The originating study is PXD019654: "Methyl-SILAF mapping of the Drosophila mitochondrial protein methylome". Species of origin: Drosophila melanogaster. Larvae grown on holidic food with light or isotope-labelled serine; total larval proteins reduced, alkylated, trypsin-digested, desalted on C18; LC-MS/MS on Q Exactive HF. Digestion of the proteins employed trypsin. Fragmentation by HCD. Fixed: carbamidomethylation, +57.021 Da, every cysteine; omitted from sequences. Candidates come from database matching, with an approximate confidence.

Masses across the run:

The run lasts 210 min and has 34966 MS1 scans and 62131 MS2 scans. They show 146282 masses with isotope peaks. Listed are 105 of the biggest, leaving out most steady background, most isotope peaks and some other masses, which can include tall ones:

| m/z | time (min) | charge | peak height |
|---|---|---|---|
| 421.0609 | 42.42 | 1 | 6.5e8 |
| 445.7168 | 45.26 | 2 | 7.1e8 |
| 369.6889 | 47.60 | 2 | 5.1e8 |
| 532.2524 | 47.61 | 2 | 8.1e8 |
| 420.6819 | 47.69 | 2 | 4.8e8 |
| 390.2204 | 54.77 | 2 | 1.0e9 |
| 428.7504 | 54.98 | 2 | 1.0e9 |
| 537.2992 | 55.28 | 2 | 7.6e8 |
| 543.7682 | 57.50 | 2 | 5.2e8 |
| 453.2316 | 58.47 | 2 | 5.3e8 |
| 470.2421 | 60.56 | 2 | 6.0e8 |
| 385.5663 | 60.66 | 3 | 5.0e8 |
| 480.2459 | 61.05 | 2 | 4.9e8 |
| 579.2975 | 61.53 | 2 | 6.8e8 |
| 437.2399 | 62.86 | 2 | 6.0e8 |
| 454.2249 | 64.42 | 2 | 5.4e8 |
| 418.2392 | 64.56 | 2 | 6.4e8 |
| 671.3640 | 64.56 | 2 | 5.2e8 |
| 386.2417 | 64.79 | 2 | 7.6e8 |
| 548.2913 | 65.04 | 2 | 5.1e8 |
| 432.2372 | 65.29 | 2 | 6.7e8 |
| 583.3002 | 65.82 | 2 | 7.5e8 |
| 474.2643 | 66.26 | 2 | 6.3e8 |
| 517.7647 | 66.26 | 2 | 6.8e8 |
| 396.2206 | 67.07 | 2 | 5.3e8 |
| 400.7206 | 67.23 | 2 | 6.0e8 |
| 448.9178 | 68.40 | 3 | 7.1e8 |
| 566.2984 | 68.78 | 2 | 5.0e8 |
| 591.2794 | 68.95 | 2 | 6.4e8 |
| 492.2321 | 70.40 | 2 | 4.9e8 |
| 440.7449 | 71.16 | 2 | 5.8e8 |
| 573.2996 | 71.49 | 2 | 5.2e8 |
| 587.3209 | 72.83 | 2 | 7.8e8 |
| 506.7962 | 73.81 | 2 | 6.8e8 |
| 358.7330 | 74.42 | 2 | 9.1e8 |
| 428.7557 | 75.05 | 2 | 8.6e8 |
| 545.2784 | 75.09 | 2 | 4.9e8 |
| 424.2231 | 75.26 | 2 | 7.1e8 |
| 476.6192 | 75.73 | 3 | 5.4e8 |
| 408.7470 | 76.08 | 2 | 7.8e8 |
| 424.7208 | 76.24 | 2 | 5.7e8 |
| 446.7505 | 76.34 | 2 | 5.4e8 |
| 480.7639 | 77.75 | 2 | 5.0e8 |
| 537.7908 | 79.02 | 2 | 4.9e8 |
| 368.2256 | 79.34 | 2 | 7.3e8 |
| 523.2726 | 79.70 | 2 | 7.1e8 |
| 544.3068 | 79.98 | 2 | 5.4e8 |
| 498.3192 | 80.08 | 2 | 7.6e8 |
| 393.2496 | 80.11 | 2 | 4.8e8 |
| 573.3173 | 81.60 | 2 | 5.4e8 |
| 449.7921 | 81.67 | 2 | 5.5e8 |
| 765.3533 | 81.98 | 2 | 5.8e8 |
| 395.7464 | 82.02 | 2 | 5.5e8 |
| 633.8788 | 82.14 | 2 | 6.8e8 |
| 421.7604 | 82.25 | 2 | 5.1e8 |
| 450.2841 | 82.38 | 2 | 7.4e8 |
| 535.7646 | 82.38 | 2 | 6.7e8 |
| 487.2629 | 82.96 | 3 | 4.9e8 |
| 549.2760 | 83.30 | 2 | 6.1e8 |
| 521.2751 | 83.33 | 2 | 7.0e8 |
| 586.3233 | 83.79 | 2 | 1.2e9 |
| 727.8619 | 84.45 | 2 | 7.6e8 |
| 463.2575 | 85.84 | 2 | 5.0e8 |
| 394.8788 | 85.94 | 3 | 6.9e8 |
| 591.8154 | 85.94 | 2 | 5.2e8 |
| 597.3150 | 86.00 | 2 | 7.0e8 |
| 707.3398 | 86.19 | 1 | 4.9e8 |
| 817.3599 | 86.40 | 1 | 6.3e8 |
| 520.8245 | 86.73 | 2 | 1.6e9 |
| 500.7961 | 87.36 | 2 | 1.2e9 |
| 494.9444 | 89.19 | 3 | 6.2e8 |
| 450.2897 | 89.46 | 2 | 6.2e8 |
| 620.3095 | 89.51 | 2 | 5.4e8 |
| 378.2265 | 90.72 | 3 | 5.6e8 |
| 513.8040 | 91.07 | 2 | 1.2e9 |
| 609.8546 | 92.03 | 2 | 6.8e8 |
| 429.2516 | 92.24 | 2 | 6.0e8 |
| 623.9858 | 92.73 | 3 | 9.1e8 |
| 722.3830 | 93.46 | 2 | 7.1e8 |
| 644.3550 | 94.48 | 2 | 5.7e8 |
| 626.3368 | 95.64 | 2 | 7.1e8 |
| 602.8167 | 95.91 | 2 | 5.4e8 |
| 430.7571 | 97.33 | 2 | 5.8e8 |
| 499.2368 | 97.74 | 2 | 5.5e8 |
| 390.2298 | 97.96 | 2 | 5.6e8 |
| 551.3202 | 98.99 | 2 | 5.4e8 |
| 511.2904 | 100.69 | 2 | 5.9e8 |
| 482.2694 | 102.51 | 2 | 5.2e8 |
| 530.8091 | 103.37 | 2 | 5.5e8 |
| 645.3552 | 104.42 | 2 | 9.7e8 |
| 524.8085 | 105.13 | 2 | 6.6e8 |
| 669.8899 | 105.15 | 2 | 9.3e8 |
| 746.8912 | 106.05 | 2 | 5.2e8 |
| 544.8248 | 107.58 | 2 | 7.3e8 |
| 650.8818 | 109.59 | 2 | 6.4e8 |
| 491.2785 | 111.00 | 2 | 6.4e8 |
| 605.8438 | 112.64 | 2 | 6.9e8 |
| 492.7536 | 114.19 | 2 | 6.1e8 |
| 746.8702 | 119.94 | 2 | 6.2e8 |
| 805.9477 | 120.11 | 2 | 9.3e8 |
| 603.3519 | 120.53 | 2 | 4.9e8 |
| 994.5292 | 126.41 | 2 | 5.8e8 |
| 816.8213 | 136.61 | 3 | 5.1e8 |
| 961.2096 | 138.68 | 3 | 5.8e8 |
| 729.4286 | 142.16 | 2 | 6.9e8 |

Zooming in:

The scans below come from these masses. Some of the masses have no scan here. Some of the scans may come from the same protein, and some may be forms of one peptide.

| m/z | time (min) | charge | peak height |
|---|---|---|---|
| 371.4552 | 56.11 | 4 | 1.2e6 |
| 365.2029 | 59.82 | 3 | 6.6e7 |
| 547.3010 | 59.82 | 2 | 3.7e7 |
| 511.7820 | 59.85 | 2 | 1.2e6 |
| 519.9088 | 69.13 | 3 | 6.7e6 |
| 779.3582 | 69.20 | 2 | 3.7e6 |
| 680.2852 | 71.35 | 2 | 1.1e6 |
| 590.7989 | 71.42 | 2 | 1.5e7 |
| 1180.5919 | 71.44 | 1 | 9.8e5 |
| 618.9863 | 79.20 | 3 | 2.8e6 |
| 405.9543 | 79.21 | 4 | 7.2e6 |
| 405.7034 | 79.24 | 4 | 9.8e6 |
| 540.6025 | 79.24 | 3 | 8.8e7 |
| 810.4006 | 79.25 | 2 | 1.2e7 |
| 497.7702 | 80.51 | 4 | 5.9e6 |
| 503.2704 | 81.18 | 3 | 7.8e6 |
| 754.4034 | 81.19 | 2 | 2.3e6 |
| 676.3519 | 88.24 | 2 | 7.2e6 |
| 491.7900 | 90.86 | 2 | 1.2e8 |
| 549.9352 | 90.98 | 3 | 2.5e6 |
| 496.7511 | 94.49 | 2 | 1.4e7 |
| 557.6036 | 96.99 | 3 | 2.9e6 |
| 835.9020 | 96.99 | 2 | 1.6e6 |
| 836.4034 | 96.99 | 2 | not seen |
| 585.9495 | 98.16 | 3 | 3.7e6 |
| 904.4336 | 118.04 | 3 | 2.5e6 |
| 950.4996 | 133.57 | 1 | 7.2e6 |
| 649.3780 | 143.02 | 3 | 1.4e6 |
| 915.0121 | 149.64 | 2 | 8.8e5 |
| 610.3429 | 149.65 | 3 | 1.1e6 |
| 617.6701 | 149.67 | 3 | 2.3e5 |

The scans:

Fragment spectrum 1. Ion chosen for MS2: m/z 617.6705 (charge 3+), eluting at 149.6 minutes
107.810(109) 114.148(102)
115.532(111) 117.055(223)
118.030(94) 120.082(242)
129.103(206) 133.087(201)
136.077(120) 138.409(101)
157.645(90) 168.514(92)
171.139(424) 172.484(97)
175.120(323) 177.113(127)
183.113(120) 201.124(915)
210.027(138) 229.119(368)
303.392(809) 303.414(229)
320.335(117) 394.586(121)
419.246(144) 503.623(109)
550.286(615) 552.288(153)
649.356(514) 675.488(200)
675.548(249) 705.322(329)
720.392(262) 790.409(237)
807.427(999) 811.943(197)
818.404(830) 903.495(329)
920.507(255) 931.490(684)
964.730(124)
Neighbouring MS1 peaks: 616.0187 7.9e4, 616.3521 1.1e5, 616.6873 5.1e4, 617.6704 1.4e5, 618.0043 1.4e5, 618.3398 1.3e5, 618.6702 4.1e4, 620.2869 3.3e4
Peptide: unknown

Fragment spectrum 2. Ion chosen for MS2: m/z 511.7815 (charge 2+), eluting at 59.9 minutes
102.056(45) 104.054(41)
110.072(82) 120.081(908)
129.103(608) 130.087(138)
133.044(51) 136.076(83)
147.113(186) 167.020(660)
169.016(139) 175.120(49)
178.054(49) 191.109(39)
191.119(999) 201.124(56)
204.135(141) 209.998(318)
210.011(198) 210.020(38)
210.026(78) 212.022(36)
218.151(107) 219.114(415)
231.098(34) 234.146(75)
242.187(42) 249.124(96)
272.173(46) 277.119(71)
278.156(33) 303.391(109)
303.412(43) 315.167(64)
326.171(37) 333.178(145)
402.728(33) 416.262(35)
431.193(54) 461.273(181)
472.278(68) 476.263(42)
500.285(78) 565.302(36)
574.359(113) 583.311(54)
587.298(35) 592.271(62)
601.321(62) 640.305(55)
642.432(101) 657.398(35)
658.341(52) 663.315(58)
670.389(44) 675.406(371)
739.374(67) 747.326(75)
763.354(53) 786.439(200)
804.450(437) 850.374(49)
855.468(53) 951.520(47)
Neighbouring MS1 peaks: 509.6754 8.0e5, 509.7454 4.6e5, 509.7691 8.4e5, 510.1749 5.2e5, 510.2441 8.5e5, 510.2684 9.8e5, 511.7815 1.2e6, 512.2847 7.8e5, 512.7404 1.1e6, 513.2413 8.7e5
Peptide: AFETIKEGK
Probability correct: 99%
Protein: Probable isocitrate dehydrogenase [NAD] subunit alpha, mitochondrial (Idh3a, Q9VWH4)
Peak annotations: imm(E) (102.06) | imm(F) (120.08) | y1-H2O (129.10) | y1-NH3 (130.09) | y1 (147.11) | a2 (191.12) | y2 (204.14) | b2 (219.11) | int ET (231.10) | int IK (242.19) | int FE-CO (249.12) | int FE (277.12) | y3-H2O (315.17) | y3 (333.18) | y7++ (402.73) | b4-H2O (431.19) | y4 (461.27) | int ETIK (472.28) | y8++ (476.26) | y5 (574.36) | y6-H2O (657.40) | y6 (675.41) | y7-H2O (786.44) | y7 (804.45) | y8 (951.52)

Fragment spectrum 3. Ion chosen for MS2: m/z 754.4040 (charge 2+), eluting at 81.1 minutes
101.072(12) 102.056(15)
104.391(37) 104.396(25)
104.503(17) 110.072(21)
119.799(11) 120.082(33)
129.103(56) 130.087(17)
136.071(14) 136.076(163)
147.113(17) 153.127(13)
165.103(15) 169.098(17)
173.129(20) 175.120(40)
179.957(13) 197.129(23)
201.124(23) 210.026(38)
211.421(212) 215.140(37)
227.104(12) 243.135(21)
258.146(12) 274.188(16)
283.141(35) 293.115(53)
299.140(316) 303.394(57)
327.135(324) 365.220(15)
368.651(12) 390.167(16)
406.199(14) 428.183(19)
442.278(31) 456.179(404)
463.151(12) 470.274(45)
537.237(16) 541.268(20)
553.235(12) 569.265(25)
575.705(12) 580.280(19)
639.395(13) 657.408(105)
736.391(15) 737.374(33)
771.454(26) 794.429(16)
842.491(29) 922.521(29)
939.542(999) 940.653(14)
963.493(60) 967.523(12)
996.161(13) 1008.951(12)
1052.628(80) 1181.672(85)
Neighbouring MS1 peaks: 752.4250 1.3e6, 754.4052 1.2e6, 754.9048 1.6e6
Peptide: YYEIPANPSIGKR
Probability correct: 99%
Protein: LD39232p2 (Dmel\CG43346, M9NEW0)
Peak annotations: imm(E) (102.06) | imm(Y) (136.08) | int PA (169.10) | int SI-CO (173.13) | y1 (175.12) | int SI (201.12) | int EI-CO (215.14) | int EI (243.14) | int SIG (258.15) | int PAN (283.14) | int YE (293.12) | a2 (299.14) | b2 (327.14) | int YEI (406.20) | a3 (428.18) | b3 (456.18) | y9++ (470.27) | a4 (541.27) | b4 (569.27) | y6-H2O (639.40) | y6 (657.41) | y7 (771.45) | y8 (842.49) | y9-NH3 (922.52) | y9 (939.54) | y10 (1052.63) | y11 (1181.67)

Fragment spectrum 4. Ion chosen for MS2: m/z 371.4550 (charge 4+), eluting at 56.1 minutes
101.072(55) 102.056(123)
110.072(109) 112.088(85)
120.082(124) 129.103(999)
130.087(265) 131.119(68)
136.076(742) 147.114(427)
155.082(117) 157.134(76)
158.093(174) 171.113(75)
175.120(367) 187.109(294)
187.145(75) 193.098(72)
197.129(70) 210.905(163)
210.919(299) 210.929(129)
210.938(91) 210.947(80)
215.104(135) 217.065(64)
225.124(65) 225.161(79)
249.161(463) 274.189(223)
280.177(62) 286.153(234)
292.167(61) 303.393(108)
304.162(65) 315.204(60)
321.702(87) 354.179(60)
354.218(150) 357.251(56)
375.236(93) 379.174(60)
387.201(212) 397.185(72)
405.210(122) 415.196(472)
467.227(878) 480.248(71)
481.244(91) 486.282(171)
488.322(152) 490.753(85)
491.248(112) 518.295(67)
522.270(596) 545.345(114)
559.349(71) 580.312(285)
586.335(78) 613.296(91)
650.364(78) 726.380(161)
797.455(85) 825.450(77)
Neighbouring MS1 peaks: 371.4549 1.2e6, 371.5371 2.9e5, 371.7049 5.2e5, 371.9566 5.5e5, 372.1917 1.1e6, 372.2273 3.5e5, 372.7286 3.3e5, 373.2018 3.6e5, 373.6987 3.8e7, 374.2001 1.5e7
Peptide: REEPPTREELVK
Probability correct: 90%
Protein: LD39232p2 (Dmel\CG43346, M9NEW0)
Peak annotations: imm(E) (102.06) | imm(R-NH3) (112.09) | y1-H2O (129.10) | y1-NH3 (130.09) | y1 (147.11) | b2 (286.15) | a3 (387.20) | b3-H2O (397.19) | b3 (415.20) | y8++ (486.28)

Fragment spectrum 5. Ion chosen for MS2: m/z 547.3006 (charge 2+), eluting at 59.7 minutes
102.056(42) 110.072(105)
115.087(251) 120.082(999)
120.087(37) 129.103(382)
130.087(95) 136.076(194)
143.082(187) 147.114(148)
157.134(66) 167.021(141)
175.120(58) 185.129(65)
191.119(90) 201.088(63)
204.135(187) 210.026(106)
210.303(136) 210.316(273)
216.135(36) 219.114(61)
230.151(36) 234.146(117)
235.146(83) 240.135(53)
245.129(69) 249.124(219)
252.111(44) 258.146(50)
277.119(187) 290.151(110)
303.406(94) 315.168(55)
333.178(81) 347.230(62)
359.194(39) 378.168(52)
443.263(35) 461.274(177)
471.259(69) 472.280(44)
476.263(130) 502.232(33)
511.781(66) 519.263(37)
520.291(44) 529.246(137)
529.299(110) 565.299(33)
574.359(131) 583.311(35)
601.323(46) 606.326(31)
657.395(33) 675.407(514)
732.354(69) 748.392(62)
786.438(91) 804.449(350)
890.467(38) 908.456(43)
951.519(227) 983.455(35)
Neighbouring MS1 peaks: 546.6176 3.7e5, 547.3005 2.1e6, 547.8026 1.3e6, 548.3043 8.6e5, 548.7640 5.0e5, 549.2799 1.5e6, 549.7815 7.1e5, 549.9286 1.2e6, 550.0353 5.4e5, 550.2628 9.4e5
Relative to scan 2, the neutral mass is about 71.04 Da heavier. The two peak together, so the shorter may have broken off the longer in the ion source. Recurring here: that scan's y2, y3, y4, y5, y6, y7, y8 and y8++. Moved by the same mass: that scan's b2 to 290.15 (b3 here).
Peptide: AAFETIKEGK
Probability correct: 99%
Protein: Probable isocitrate dehydrogenase [NAD] subunit alpha, mitochondrial (Idh3a, Q9VWH4)
Peak annotations: imm(E) (102.06) | a2 (115.09) | imm(F) (120.08) | y1-H2O (129.10) | y1-NH3 (130.09) | b2 (143.08) | y1 (147.11) | int AF-CO (191.12) | y2 (204.14) | int AF (219.11) | int KE-CO (230.15) | int KE-H2O (240.14) | int FE-CO (249.12) | int KE (258.15) | int FE (277.12) | b3 (290.15) | y3-H2O (315.17) | y3 (333.18) | int FET (378.17) | y4-H2O (443.26) | y4 (461.27) | int ETIK (472.28) | y8++ (476.26) | b5-H2O (502.23) | y9++ (511.78) | y5 (574.36) | y6-H2O (657.40) | y6 (675.41) | y7-H2O (786.44) | y7 (804.45) | b8 (890.47) | y8 (951.52)

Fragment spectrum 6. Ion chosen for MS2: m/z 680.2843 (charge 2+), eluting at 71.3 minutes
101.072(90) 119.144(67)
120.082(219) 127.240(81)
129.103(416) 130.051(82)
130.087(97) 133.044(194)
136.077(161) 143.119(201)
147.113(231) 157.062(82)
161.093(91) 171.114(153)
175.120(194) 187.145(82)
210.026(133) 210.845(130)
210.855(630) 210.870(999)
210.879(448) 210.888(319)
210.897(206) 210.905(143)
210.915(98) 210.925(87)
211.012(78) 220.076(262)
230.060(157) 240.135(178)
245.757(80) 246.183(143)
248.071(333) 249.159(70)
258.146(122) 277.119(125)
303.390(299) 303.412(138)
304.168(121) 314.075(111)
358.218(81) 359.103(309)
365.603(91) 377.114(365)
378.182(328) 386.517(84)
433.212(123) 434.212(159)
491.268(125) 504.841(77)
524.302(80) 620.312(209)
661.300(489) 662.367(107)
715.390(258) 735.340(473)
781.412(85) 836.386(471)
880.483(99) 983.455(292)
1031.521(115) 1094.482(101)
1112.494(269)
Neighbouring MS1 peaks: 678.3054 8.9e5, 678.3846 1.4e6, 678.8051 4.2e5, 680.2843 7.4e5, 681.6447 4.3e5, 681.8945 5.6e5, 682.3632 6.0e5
Peptide: CSEFTN[+0.9840]EICAK
Probability correct: 99%
Protein: Probable isocitrate dehydrogenase [NAD] subunit alpha, mitochondrial (Idh3a, Q9VWH4)
Peak annotations: imm(F) (120.08) | y1-H2O (129.10) | y1-NH3 (130.09) | a1 (133.04) | y1 (147.11) | a2 (220.08) | b2-H2O (230.06) | b2 (248.07) | b3-H2O (359.10) | b3 (377.11) | y3 (378.18) | y4 (491.27) | y5 (620.31) | y6 (735.34) | y7 (836.39) | y8 (983.46) | y9-H2O (1094.48) | y9 (1112.49)

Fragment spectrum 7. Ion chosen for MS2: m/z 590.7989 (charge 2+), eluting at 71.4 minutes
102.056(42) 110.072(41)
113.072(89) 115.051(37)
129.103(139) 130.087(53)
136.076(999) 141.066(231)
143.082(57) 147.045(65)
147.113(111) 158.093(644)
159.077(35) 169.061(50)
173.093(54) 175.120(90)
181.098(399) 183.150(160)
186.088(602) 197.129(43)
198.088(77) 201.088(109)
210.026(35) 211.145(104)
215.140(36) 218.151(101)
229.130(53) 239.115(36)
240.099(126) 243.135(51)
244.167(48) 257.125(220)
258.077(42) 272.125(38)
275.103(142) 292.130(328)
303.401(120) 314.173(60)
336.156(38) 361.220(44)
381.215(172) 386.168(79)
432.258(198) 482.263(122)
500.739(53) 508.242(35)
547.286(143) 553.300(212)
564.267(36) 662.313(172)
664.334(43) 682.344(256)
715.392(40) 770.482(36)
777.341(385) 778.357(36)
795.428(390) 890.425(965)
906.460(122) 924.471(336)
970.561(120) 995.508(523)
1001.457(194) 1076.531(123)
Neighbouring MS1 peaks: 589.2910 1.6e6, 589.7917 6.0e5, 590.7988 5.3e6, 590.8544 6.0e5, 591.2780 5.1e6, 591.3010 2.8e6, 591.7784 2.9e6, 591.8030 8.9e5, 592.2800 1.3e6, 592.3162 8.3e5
Peptide: NAAELEATYAK
Probability correct: 99%
Protein: LD39232p2 (Dmel\CG43346, M9NEW0)
Peak annotations: imm(E) (102.06) | y1-H2O (129.10) | y1-NH3 (130.09) | imm(Y) (136.08) | int AA (143.08) | y1 (147.11) | a2 (158.09) | b2-NH3 (169.06) | int AT (173.09) | b2 (186.09) | int AE (201.09) | int EL-CO (215.14) | y2 (218.15) | a3 (229.13) | b3-H2O (239.12) | b3-NH3 (240.10) | int EL (243.14) | b3 (257.13) | int AAE (272.13) | int AEL (314.17) | int ATY (336.16) | y3 (381.22) | b4 (386.17) | y4 (482.26) | y5 (553.30) | y6-H2O (664.33) | y6 (682.34) | y7 (795.43) | y8-H2O (906.46) | y8 (924.47) | y9 (995.51)
Likely interfering peptide: YQLDDDASVR/2 at m/z 591.28, with y1 (175.12) | b2 (292.13) | y3 (361.22) | y4 (432.26) | y5 (547.29) | y6 (662.31) | y7 (777.34) | y8 (890.43)

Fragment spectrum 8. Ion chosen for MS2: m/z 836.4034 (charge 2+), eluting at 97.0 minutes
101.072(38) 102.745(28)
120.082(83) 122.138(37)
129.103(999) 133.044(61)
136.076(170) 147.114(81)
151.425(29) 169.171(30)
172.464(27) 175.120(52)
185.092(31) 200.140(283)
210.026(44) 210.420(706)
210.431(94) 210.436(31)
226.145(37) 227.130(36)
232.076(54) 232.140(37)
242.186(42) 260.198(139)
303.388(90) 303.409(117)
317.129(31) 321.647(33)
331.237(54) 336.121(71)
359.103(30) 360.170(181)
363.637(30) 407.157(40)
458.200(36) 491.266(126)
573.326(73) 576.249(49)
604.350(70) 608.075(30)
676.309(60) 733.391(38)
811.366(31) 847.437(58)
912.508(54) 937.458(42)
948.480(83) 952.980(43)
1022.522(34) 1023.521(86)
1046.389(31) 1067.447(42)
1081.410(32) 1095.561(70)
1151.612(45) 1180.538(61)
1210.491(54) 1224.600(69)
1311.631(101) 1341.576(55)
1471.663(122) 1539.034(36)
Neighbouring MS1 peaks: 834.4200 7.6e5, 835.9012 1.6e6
Peptide: AKCSEFTNEICAKL isolated at M+1
Probability correct: 99%
Protein: Probable isocitrate dehydrogenase [NAD] subunit alpha, mitochondrial (Idh3a, Q9VWH4)
Peak annotations: imm(F) (120.08) | imm(C(cam)) (133.04) | b2 (200.14) | y2-H2O (242.19) | y2 (260.20) | y3 (331.24) | b3 (360.17) | y4 (491.27) | b5 (576.25) | y5 (604.35) | y6 (733.39) | y7 (847.44) | y8 (948.48) | b9 (1067.45) | y9 (1095.56) | b10 (1180.54) | y10 (1224.60) | y11 (1311.63) | y12 (1471.66)

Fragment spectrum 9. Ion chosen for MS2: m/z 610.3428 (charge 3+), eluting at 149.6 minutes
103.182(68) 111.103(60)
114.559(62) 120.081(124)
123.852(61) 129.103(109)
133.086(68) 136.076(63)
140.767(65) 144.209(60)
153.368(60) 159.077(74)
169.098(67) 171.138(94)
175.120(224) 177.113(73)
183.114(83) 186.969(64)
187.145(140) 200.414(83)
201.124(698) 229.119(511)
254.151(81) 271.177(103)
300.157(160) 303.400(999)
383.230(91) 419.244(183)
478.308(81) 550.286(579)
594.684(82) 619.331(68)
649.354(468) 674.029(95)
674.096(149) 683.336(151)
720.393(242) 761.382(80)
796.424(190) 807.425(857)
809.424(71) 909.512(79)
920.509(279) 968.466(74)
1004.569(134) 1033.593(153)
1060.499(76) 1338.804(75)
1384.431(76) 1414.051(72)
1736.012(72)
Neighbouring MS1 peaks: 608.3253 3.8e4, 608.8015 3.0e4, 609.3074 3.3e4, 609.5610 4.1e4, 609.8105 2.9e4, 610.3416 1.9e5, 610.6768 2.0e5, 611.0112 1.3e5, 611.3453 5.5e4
Peptide: DLANPTALLLSAVMMLR
Probability correct: 99%
Protein: Probable isocitrate dehydrogenase [NAD] subunit alpha, mitochondrial (Idh3a, Q9VWH4)
Peak annotations: int SA (159.08) | y1 (175.12) | a2 (201.12) | b2 (229.12) | y2-NH3 (271.18) | b3 (300.16) | int PTAL (383.23) | y3 (419.24) | y4 (550.29) | y5 (649.35) | b7 (683.34) | y6 (720.39) | b8 (796.42) | y7 (807.43) | b9 (909.51) | y8 (920.51) | y9 (1033.59)

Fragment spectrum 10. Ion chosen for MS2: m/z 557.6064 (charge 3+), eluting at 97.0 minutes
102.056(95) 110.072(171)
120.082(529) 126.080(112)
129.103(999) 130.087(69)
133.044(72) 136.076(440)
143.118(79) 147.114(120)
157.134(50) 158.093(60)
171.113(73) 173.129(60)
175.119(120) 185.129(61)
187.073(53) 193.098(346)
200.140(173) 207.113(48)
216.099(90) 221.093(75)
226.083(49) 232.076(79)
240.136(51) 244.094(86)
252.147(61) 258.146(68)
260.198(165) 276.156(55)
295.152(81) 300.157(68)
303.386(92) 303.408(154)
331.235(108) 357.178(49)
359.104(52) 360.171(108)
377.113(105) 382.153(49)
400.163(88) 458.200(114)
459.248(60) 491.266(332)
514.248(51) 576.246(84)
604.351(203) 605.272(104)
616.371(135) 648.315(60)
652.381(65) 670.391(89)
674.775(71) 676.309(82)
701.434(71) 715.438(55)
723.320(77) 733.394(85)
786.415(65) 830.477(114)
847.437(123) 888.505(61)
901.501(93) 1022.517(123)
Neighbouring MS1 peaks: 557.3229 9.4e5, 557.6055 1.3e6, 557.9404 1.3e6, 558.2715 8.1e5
Peptide: AKCSEFTNEICAKL
Probability correct: 99%
Protein: Probable isocitrate dehydrogenase [NAD] subunit alpha, mitochondrial (Idh3a, Q9VWH4)
Peak annotations: imm(E) (102.06) | imm(F) (120.08) | imm(C(cam)) (133.04) | b2 (200.14) | y2 (260.20) | y3 (331.24) | int NEI (357.18) | int CSE-H2O (359.10) | b3 (360.17) | int CSE (377.11) | y4 (491.27) | b5 (576.25) | y5 (604.35) | b6 (723.32) | y6 (733.39) | y7 (847.44)

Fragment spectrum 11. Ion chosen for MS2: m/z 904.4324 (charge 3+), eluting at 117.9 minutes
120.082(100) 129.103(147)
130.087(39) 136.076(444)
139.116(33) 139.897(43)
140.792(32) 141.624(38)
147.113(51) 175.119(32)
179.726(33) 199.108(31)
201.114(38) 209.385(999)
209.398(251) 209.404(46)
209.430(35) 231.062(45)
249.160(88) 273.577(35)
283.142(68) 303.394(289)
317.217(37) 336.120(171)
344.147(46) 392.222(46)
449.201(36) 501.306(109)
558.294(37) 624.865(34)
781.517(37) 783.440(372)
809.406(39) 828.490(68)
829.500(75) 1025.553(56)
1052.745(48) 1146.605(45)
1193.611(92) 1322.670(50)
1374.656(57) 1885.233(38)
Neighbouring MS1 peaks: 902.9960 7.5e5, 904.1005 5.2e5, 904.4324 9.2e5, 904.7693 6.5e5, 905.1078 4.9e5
Peptide: GDYIGEDYFGNKYYEIPANPSIGK isolated at M+1
Probability correct: 85%
Protein: LD39232p2 (Dmel\CG43346, M9NEW0)
Peak annotations: imm(F) (120.08) | y1-H2O (129.10) | y1-NH3 (130.09) | imm(Y) (136.08) | y1 (147.11) | int PAN (283.14) | y3 (317.22) | b3 (336.12) | y8++ (392.22) | b4 (449.20) | y5 (501.31) | y8 (783.44) | y10 (1025.55)

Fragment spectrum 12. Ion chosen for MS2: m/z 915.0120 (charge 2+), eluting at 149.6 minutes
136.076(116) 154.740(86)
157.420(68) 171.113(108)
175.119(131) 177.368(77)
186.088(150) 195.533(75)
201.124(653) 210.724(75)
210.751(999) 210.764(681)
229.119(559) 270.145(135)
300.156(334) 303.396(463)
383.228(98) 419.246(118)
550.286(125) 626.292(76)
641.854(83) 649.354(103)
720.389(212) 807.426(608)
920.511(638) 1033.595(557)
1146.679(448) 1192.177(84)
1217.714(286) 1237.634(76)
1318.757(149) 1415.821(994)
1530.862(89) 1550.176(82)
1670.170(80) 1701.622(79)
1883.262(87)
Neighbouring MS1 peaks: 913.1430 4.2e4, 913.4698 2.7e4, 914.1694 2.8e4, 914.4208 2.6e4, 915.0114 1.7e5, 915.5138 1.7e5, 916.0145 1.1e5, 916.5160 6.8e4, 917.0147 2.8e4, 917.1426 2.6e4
The same neutral mass as scan 9, at another charge and at about the same time. Recurring here: that scan's y1, y3, y4, y5, y6, y7, y8 and y9.
Peptide: DLANPTALLLSAVMMLR
Probability correct: 99%
Protein: Probable isocitrate dehydrogenase [NAD] subunit alpha, mitochondrial (Idh3a, Q9VWH4)
Peak annotations: int AV (171.11) | y1 (175.12) | int AN (186.09) | a2 (201.12) | b2 (229.12) | int PTA (270.15) | b3 (300.16) | int PTAL (383.23) | y3 (419.25) | y4 (550.29) | y5 (649.35) | y6 (720.39) | y7 (807.43) | y8 (920.51) | y9 (1033.60) | y10 (1146.68) | y11 (1217.71) | y12 (1318.76) | y13 (1415.82)

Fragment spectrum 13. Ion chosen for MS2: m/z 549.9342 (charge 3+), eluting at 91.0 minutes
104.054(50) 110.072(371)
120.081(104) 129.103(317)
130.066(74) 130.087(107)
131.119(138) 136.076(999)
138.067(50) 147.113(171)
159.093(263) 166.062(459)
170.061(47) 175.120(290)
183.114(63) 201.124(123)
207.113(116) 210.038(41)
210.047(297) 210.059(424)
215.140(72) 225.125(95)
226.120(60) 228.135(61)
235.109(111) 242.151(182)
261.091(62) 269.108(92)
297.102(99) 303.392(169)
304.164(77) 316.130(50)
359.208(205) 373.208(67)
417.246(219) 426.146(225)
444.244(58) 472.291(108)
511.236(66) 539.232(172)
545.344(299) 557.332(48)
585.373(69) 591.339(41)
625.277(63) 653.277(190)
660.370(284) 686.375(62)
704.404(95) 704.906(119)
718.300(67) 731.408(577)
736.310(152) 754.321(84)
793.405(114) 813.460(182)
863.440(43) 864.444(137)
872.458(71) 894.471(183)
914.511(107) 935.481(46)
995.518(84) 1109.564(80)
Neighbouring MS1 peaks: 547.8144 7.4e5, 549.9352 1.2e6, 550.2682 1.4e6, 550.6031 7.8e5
Peptide: [+27.9949]-HMELNTYADKIER
Probability correct: 90%
Protein: Probable isocitrate dehydrogenase [NAD] subunit alpha, mitochondrial (Idh3a, Q9VWH4)
Peak annotations: imm(M) (104.05) | imm(H) (110.07) | imm(Y) (136.08) | a1 (138.07) | b1 (166.06) | y1 (175.12) | int YA-CO (207.11) | int LN (228.14) | int YA (235.11) | int ME (261.09) | a2 (269.11) | b2 (297.10) | y2 (304.16) | y3 (417.25) | b3 (426.15) | a4 (511.24) | b4 (539.23) | y4 (545.34) | a5 (625.28) | b5 (653.28) | y5 (660.37) | y6 (731.41) | b6-H2O (736.31) | b6 (754.32) | y7 (894.47) | y8 (995.52) | y9 (1109.56)

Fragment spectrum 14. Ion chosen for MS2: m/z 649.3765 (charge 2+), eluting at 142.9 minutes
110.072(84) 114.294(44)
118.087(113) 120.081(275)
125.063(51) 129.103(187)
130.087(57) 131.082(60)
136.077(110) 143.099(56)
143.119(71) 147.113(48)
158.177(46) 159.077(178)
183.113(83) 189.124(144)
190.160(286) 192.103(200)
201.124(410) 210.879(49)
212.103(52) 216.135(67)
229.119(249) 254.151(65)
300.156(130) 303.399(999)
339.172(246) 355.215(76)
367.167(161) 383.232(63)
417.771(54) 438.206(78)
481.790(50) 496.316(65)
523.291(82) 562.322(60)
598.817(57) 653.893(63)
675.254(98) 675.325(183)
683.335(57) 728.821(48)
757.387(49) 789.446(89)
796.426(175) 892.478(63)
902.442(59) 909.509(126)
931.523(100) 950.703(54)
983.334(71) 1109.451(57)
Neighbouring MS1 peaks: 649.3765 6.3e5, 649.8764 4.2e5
Relative to scan 9, the neutral mass is about 531.27 Da lighter. Recurring here: scan 9's b2, b3, b7, b8 and b9. Moved by the same mass: that scan's y5 to 118.09 (y1 here), y6 to 189.12 (y2 here).
Peptide: DLANPTALLLSAV
Probability correct: 99%
Protein: Probable isocitrate dehydrogenase [NAD] subunit alpha, mitochondrial (Idh3a, Q9VWH4)
Peak annotations: y1 (118.09) | y2 (189.12) | a2 (201.12) | b2 (229.12) | b3 (300.16) | int PTAL (383.23) | int PTALL (496.32) | b7 (683.34) | b8 (796.43) | b9-NH3 (892.48) | b9 (909.51)

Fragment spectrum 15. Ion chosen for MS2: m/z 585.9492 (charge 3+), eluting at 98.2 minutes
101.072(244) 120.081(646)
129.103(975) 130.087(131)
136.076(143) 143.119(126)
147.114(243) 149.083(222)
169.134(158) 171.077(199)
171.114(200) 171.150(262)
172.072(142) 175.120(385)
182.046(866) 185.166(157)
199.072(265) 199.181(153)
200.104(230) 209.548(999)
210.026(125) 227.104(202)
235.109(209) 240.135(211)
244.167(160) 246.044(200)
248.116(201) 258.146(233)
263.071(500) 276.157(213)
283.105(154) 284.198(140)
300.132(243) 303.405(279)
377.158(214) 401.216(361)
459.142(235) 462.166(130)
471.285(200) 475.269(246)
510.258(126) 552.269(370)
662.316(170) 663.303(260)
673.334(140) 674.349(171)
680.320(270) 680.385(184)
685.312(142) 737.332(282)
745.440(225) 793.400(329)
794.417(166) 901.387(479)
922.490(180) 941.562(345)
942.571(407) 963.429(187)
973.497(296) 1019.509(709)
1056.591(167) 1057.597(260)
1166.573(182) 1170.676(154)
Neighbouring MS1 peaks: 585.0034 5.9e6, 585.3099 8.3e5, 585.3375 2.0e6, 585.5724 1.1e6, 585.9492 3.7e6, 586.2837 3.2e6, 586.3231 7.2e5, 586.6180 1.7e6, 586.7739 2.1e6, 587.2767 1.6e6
Peptide: DM[+15.9949]AQKFPEIQFEEK
Probability correct: 99%
Protein: Probable isocitrate dehydrogenase [NAD] subunit alpha, mitochondrial (Idh3a, Q9VWH4)
Peak annotations: imm(Q) (101.07) | imm(F) (120.08) | y1-H2O (129.10) | y1-NH3 (130.09) | y1 (147.11) | b2-CH4SO (199.07) | y2-H2O (258.15) | b2 (263.07) | y2 (276.16) | b4 (462.17) | int AQKF (475.27) | y8++ (510.26) | y4 (552.27) | y5-H2O (662.32) | y5-NH3 (663.30) | b6-CH4SO (673.33) | b6 (737.33) | b8 (963.43) | y8 (1019.51) | y9 (1166.57)

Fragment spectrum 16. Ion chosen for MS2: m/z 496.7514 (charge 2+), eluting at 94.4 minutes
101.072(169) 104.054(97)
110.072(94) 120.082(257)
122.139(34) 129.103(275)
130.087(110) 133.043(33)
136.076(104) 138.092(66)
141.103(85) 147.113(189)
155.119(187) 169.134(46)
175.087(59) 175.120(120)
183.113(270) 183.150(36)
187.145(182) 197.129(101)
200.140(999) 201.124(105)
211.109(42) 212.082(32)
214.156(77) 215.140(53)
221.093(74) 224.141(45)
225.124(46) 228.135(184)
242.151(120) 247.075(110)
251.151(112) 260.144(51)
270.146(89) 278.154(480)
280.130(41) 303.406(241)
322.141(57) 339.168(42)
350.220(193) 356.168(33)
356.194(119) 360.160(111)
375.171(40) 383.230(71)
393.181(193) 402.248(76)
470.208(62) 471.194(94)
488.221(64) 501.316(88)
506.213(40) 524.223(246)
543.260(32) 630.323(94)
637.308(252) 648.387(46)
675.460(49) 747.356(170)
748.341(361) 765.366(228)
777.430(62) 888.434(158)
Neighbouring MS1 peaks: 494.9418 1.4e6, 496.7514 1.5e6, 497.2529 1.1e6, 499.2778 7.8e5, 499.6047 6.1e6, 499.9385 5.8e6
Peptide: NLQIMDMK
Probability correct: 99%
Protein: LD39232p2 (Dmel\CG43346, M9NEW0)
Peak annotations: imm(Q) (101.07) | imm(M) (104.05) | y1-H2O (129.10) | y1-NH3 (130.09) | y1 (147.11) | a2 (200.14) | b2-NH3 (211.11) | int LQ-CO (214.16) | b2 (228.14) | int LQ (242.15) | int MD (247.08) | y2-H2O (260.14) | y2 (278.15) | b3-NH3 (339.17) | b3 (356.19) | int IMD (360.16) | y3-H2O (375.17) | y3 (393.18) | int QIMD (488.22) | y4-H2O (506.21) | y4 (524.22) | y5 (637.31) | y6-H2O (747.36) | y6-NH3 (748.34) | y6 (765.37)

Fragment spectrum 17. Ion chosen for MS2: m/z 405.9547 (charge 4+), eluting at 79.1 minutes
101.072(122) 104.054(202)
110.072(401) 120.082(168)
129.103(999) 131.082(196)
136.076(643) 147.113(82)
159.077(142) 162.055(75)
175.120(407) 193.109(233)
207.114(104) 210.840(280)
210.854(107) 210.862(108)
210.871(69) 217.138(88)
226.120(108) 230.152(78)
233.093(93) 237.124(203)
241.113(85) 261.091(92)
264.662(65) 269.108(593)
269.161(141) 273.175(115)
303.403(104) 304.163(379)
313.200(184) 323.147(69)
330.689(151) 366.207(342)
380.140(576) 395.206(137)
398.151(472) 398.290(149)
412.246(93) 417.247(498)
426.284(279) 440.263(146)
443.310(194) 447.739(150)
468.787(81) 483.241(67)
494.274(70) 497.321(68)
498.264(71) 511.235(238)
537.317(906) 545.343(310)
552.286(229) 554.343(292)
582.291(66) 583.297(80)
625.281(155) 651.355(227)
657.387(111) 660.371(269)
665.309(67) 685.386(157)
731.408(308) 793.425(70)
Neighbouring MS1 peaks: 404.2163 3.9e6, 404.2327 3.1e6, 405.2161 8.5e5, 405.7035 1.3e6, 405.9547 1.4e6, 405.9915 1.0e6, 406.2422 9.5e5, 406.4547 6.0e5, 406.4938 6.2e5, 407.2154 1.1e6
Peptide: HMELNTYADKIER isolated at M+1
Probability correct: 99%
Protein: Probable isocitrate dehydrogenase [NAD] subunit alpha, mitochondrial (Idh3a, Q9VWH4)
Peak annotations: imm(M) (104.05) | imm(H) (110.07) | imm(Y) (136.08) | y1 (175.12) | a2 (241.11) | int ME (261.09) | y4-NH3++ (264.66) | b2 (269.11) | y4++ (273.18) | y2 (304.16) | y5++ (330.69) | y6++ (366.21) | b3-H2O (380.14) | b3 (398.15) | y3 (417.25) | y7++ (447.74) | a4 (483.24) | y8++ (498.26) | b4 (511.24) | y4 (545.34) | b5 (625.28) | y5 (660.37) | y6 (731.41)

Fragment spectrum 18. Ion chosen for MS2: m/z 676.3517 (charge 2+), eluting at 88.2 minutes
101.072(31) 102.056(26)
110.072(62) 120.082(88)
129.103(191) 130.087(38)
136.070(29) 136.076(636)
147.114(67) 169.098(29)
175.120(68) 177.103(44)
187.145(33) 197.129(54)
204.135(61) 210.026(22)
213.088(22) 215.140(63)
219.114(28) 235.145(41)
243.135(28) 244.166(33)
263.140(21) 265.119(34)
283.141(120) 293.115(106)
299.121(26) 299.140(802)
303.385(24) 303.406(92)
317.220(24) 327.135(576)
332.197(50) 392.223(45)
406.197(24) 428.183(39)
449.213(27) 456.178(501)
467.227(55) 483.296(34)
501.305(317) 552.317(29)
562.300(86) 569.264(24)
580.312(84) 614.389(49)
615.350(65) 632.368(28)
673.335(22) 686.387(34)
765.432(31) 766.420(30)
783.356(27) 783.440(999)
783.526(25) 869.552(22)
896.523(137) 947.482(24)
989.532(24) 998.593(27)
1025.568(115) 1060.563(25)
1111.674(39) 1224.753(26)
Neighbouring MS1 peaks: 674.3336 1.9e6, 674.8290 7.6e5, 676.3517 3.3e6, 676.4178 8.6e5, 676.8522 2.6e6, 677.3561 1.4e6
Compared with scan 3, the neutral mass is about 156.10 Da lighter. Shared peaks include that scan's b2, b3 and b4. Shifted by that mass, divided by the ion's charge: that scan's y6 to 501.31 (y5 here), y7 to 615.35 (y6 here), y8 to 686.39 (y7 here), y9 to 783.44 (y8 here), y9++ to 392.22 (y8++ here).
Peptide: YYEIPANPSIGK
Probability correct: 99%
Protein: LD39232p2 (Dmel\CG43346, M9NEW0)
Peak annotations: imm(E) (102.06) | y1-H2O (129.10) | y1-NH3 (130.09) | imm(Y) (136.08) | y1 (147.11) | int PA (169.10) | y2 (204.14) | int EI-CO (215.14) | int EI (243.14) | int YE-CO (265.12) | int PAN (283.14) | int YE (293.12) | a2 (299.14) | y3 (317.22) | b2 (327.14) | y8++ (392.22) | int YEI (406.20) | a3 (428.18) | b3 (456.18) | int PANPS (467.23) | y5-H2O (483.30) | y5 (501.31) | b4 (569.26) | int PANPSI (580.31) | y6 (615.35) | y7 (686.39) | y8-H2O (765.43) | y8-NH3 (766.42) | y8 (783.44) | y9 (896.52) | y10 (1025.57)
Likely interfering peptide: KLLEAAIPELKK/2 at m/z 676.93, with y5 (614.39) | y8 (869.55) | y9 (998.59) | y10 (1111.67)

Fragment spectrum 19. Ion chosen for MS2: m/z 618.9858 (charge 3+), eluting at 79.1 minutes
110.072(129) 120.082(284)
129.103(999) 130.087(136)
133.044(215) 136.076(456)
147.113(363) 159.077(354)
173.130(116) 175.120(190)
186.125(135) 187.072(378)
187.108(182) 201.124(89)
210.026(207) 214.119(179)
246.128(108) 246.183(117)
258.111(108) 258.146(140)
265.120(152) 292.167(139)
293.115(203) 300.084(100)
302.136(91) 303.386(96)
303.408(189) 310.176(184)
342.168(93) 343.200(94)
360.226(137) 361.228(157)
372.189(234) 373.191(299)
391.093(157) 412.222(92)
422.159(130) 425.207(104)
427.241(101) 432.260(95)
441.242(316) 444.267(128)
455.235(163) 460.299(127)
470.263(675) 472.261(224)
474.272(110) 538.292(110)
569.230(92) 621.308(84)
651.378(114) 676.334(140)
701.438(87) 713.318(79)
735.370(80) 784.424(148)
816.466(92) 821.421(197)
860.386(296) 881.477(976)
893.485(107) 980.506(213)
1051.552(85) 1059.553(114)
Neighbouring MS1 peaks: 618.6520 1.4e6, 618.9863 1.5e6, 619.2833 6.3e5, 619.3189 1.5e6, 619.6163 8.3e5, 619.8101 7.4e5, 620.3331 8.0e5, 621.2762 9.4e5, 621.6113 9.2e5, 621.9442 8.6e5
Peptide: YKEYEFIPGKEPPEK isolated at M+1
Probability correct: 99%
Protein: LD39232p2 (Dmel\CG43346, M9NEW0)
Peak annotations: imm(F) (120.08) | y1-H2O (129.10) | y1-NH3 (130.09) | imm(Y) (136.08) | y1 (147.11) | y3++ (187.11) | y2-H2O (258.15) | b2 (292.17) | int PGKE (412.22) | int EYE (422.16) | y8++ (441.24) | y4 (470.26) | int EYEF (569.23) | b5 (713.32) | y7 (784.42) | b6 (860.39) | y8 (881.48)

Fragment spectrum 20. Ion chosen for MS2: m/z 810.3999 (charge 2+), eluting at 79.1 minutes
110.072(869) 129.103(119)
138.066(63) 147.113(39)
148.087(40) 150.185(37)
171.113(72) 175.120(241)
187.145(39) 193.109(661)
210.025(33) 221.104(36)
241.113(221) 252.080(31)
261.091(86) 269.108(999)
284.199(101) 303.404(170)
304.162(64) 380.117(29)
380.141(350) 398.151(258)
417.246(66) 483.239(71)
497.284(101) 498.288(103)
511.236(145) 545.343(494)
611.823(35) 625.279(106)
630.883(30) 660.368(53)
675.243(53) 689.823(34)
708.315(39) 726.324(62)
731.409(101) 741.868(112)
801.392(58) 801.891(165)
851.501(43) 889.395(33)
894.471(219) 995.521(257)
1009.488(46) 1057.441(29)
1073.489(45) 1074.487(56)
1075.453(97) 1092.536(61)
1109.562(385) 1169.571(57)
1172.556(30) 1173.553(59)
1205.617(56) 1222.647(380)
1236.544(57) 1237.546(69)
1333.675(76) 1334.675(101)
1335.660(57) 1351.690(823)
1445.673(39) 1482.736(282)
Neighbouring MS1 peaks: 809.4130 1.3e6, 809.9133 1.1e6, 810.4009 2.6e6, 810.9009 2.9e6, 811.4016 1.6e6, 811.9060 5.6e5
Against scan 13, this peptide measures about 28.00 Da lighter. Shared peaks include scan 13's y2, y3, y4, y5, y6, y7, y8 and y9. Moved by the same mass: scan 13's b2 to 269.11, b3 to 398.15, b4 to 511.24, b5 to 625.28, b6 to 726.32.
Peptide: HMELNTYADKIER
Probability correct: 99%
Protein: Probable isocitrate dehydrogenase [NAD] subunit alpha, mitochondrial (Idh3a, Q9VWH4)
Peak annotations: imm(H) (110.07) | y1 (175.12) | a2 (241.11) | int ME (261.09) | b2 (269.11) | y2 (304.16) | b3-H2O (380.14) | b3 (398.15) | y3 (417.25) | a4 (483.24) | b4 (511.24) | y4 (545.34) | y10++ (611.82) | b5 (625.28) | y5 (660.37) | b6-H2O (708.32) | b6 (726.32) | y6 (731.41) | y12++ (741.87) | parent-H2O++ (801.39) | parent-NH3++ (801.89) | b7 (889.40) | y7 (894.47) | y8 (995.52) | b9-H2O (1057.44) | b9 (1075.45) | y9-NH3 (1092.54) | y9 (1109.56) | y10-NH3 (1205.62) | y10 (1222.65) | y11-H2O (1333.68) | y11-NH3 (1334.68) | y11 (1351.69) | b12 (1445.67) | y12 (1482.74)

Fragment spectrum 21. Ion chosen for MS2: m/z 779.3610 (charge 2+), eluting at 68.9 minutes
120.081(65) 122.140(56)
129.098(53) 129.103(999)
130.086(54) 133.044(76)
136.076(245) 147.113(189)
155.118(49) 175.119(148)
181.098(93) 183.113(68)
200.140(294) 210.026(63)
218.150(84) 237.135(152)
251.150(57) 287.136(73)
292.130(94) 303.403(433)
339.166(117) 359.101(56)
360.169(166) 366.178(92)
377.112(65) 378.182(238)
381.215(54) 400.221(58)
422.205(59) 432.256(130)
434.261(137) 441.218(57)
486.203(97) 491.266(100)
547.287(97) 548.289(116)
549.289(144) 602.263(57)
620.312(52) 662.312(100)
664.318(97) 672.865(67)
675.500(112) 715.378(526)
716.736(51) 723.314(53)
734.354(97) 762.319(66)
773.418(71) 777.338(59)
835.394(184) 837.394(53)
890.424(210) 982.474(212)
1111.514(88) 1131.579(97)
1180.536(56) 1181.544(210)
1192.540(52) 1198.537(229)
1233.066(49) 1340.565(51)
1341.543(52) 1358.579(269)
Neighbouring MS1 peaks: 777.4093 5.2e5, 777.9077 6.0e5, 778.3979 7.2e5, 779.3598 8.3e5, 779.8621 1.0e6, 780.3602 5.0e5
Against scan 10, this peptide measures about 113.09 Da lighter. Recurring here: scan 10's b2, b3 and b6. Moved by the same mass: scan 10's y2 to 147.11 (y1 here), y3 to 218.15 (y2 here), y4 to 378.18 (y3 here), y5 to 491.27 (y4 here), y6 to 620.31 (y5 here).
Peptide: AKCSEFTNEICAK
Probability correct: 99%
Protein: Probable isocitrate dehydrogenase [NAD] subunit alpha, mitochondrial (Idh3a, Q9VWH4)
Peak annotations: imm(F) (120.08) | y1-H2O (129.10) | y1-NH3 (130.09) | imm(C(cam)) (133.04) | y1 (147.11) | b2-NH3 (183.11) | b2 (200.14) | y2 (218.15) | int CSE-H2O (359.10) | b3 (360.17) | int CSE (377.11) | y3 (378.18) | y4 (491.27) | y5 (620.31) | b6 (723.31) | y6 (734.35) | y7 (835.39) | y8 (982.47) | y9 (1111.51) | b10 (1180.54) | y10 (1198.54) | b11 (1340.57) | y11-NH3 (1341.54) | y11 (1358.58)

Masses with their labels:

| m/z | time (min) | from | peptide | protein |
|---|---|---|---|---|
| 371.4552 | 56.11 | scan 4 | REEPPTREELVK | LD39232p2 (M9NEW0) |
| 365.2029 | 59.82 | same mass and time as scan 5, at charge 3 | AAFETIKEGK | Idh3a |
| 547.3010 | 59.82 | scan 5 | AAFETIKEGK | Idh3a |
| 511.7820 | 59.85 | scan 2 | AFETIKEGK | Idh3a |
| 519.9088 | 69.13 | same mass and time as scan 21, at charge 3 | AKCSEFTNEICAK | Idh3a |
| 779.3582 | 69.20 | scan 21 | AKCSEFTNEICAK | Idh3a |
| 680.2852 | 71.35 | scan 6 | CSEFTN[+0.9840]EICAK | Idh3a |
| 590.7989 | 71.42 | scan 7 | NAAELEATYAK | LD39232p2 (M9NEW0) |
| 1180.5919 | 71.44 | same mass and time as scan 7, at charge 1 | NAAELEATYAK | LD39232p2 (M9NEW0) |
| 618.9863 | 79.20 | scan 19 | YKEYEFIPGKEPPEK isolated at M+1 | LD39232p2 (M9NEW0) |
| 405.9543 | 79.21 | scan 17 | HMELNTYADKIER isolated at M+1 | Idh3a |
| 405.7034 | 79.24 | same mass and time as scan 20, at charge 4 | HMELNTYADKIER | Idh3a |
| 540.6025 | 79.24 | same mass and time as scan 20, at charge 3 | HMELNTYADKIER | Idh3a |
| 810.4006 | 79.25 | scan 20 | HMELNTYADKIER | Idh3a |
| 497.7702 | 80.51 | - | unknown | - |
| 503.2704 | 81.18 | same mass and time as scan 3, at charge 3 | YYEIPANPSIGKR | LD39232p2 (M9NEW0) |
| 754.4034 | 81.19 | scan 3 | YYEIPANPSIGKR | LD39232p2 (M9NEW0) |
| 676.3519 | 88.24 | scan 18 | YYEIPANPSIGK | LD39232p2 (M9NEW0) |
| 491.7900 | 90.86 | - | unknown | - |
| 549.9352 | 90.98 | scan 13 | [+27.9949]-HMELNTYADKIER | Idh3a |
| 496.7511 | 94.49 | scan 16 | NLQIMDMK | LD39232p2 (M9NEW0) |
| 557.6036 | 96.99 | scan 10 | AKCSEFTNEICAKL | Idh3a |
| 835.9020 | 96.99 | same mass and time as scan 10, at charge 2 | AKCSEFTNEICAKL | Idh3a |
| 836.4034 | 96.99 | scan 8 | AKCSEFTNEICAKL isolated at M+1 | Idh3a |
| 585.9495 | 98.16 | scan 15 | DM[+15.9949]AQKFPEIQFEEK | Idh3a |
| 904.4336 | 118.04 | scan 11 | GDYIGEDYFGNKYYEIPANPSIGK isolated at M+1 | LD39232p2 (M9NEW0) |
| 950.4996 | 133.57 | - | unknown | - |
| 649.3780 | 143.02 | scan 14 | DLANPTALLLSAV | Idh3a |
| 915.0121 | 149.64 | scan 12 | DLANPTALLLSAVMMLR | Idh3a |
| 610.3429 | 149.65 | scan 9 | DLANPTALLLSAVMMLR | Idh3a |
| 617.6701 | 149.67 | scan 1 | unknown | - |

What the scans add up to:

- Scans 2, 5, 6, 8, 9, 10, 12, 13, 14, 15, 17, 20 and 21: 9 peptides of Probable isocitrate dehydrogenase [NAD] subunit alpha, mitochondrial (Idh3a, Q9VWH4). These scans cover residues 233-246, 315-354 and 364-377 of its 377 residues.
- Scans 3, 4, 7, 11, 16, 18 and 19: 7 peptides of LD39232p2 (Dmel\CG43346, M9NEW0). These scans cover residues 28-52, 82-101, 104-114 and 136-150 of its 150 residues.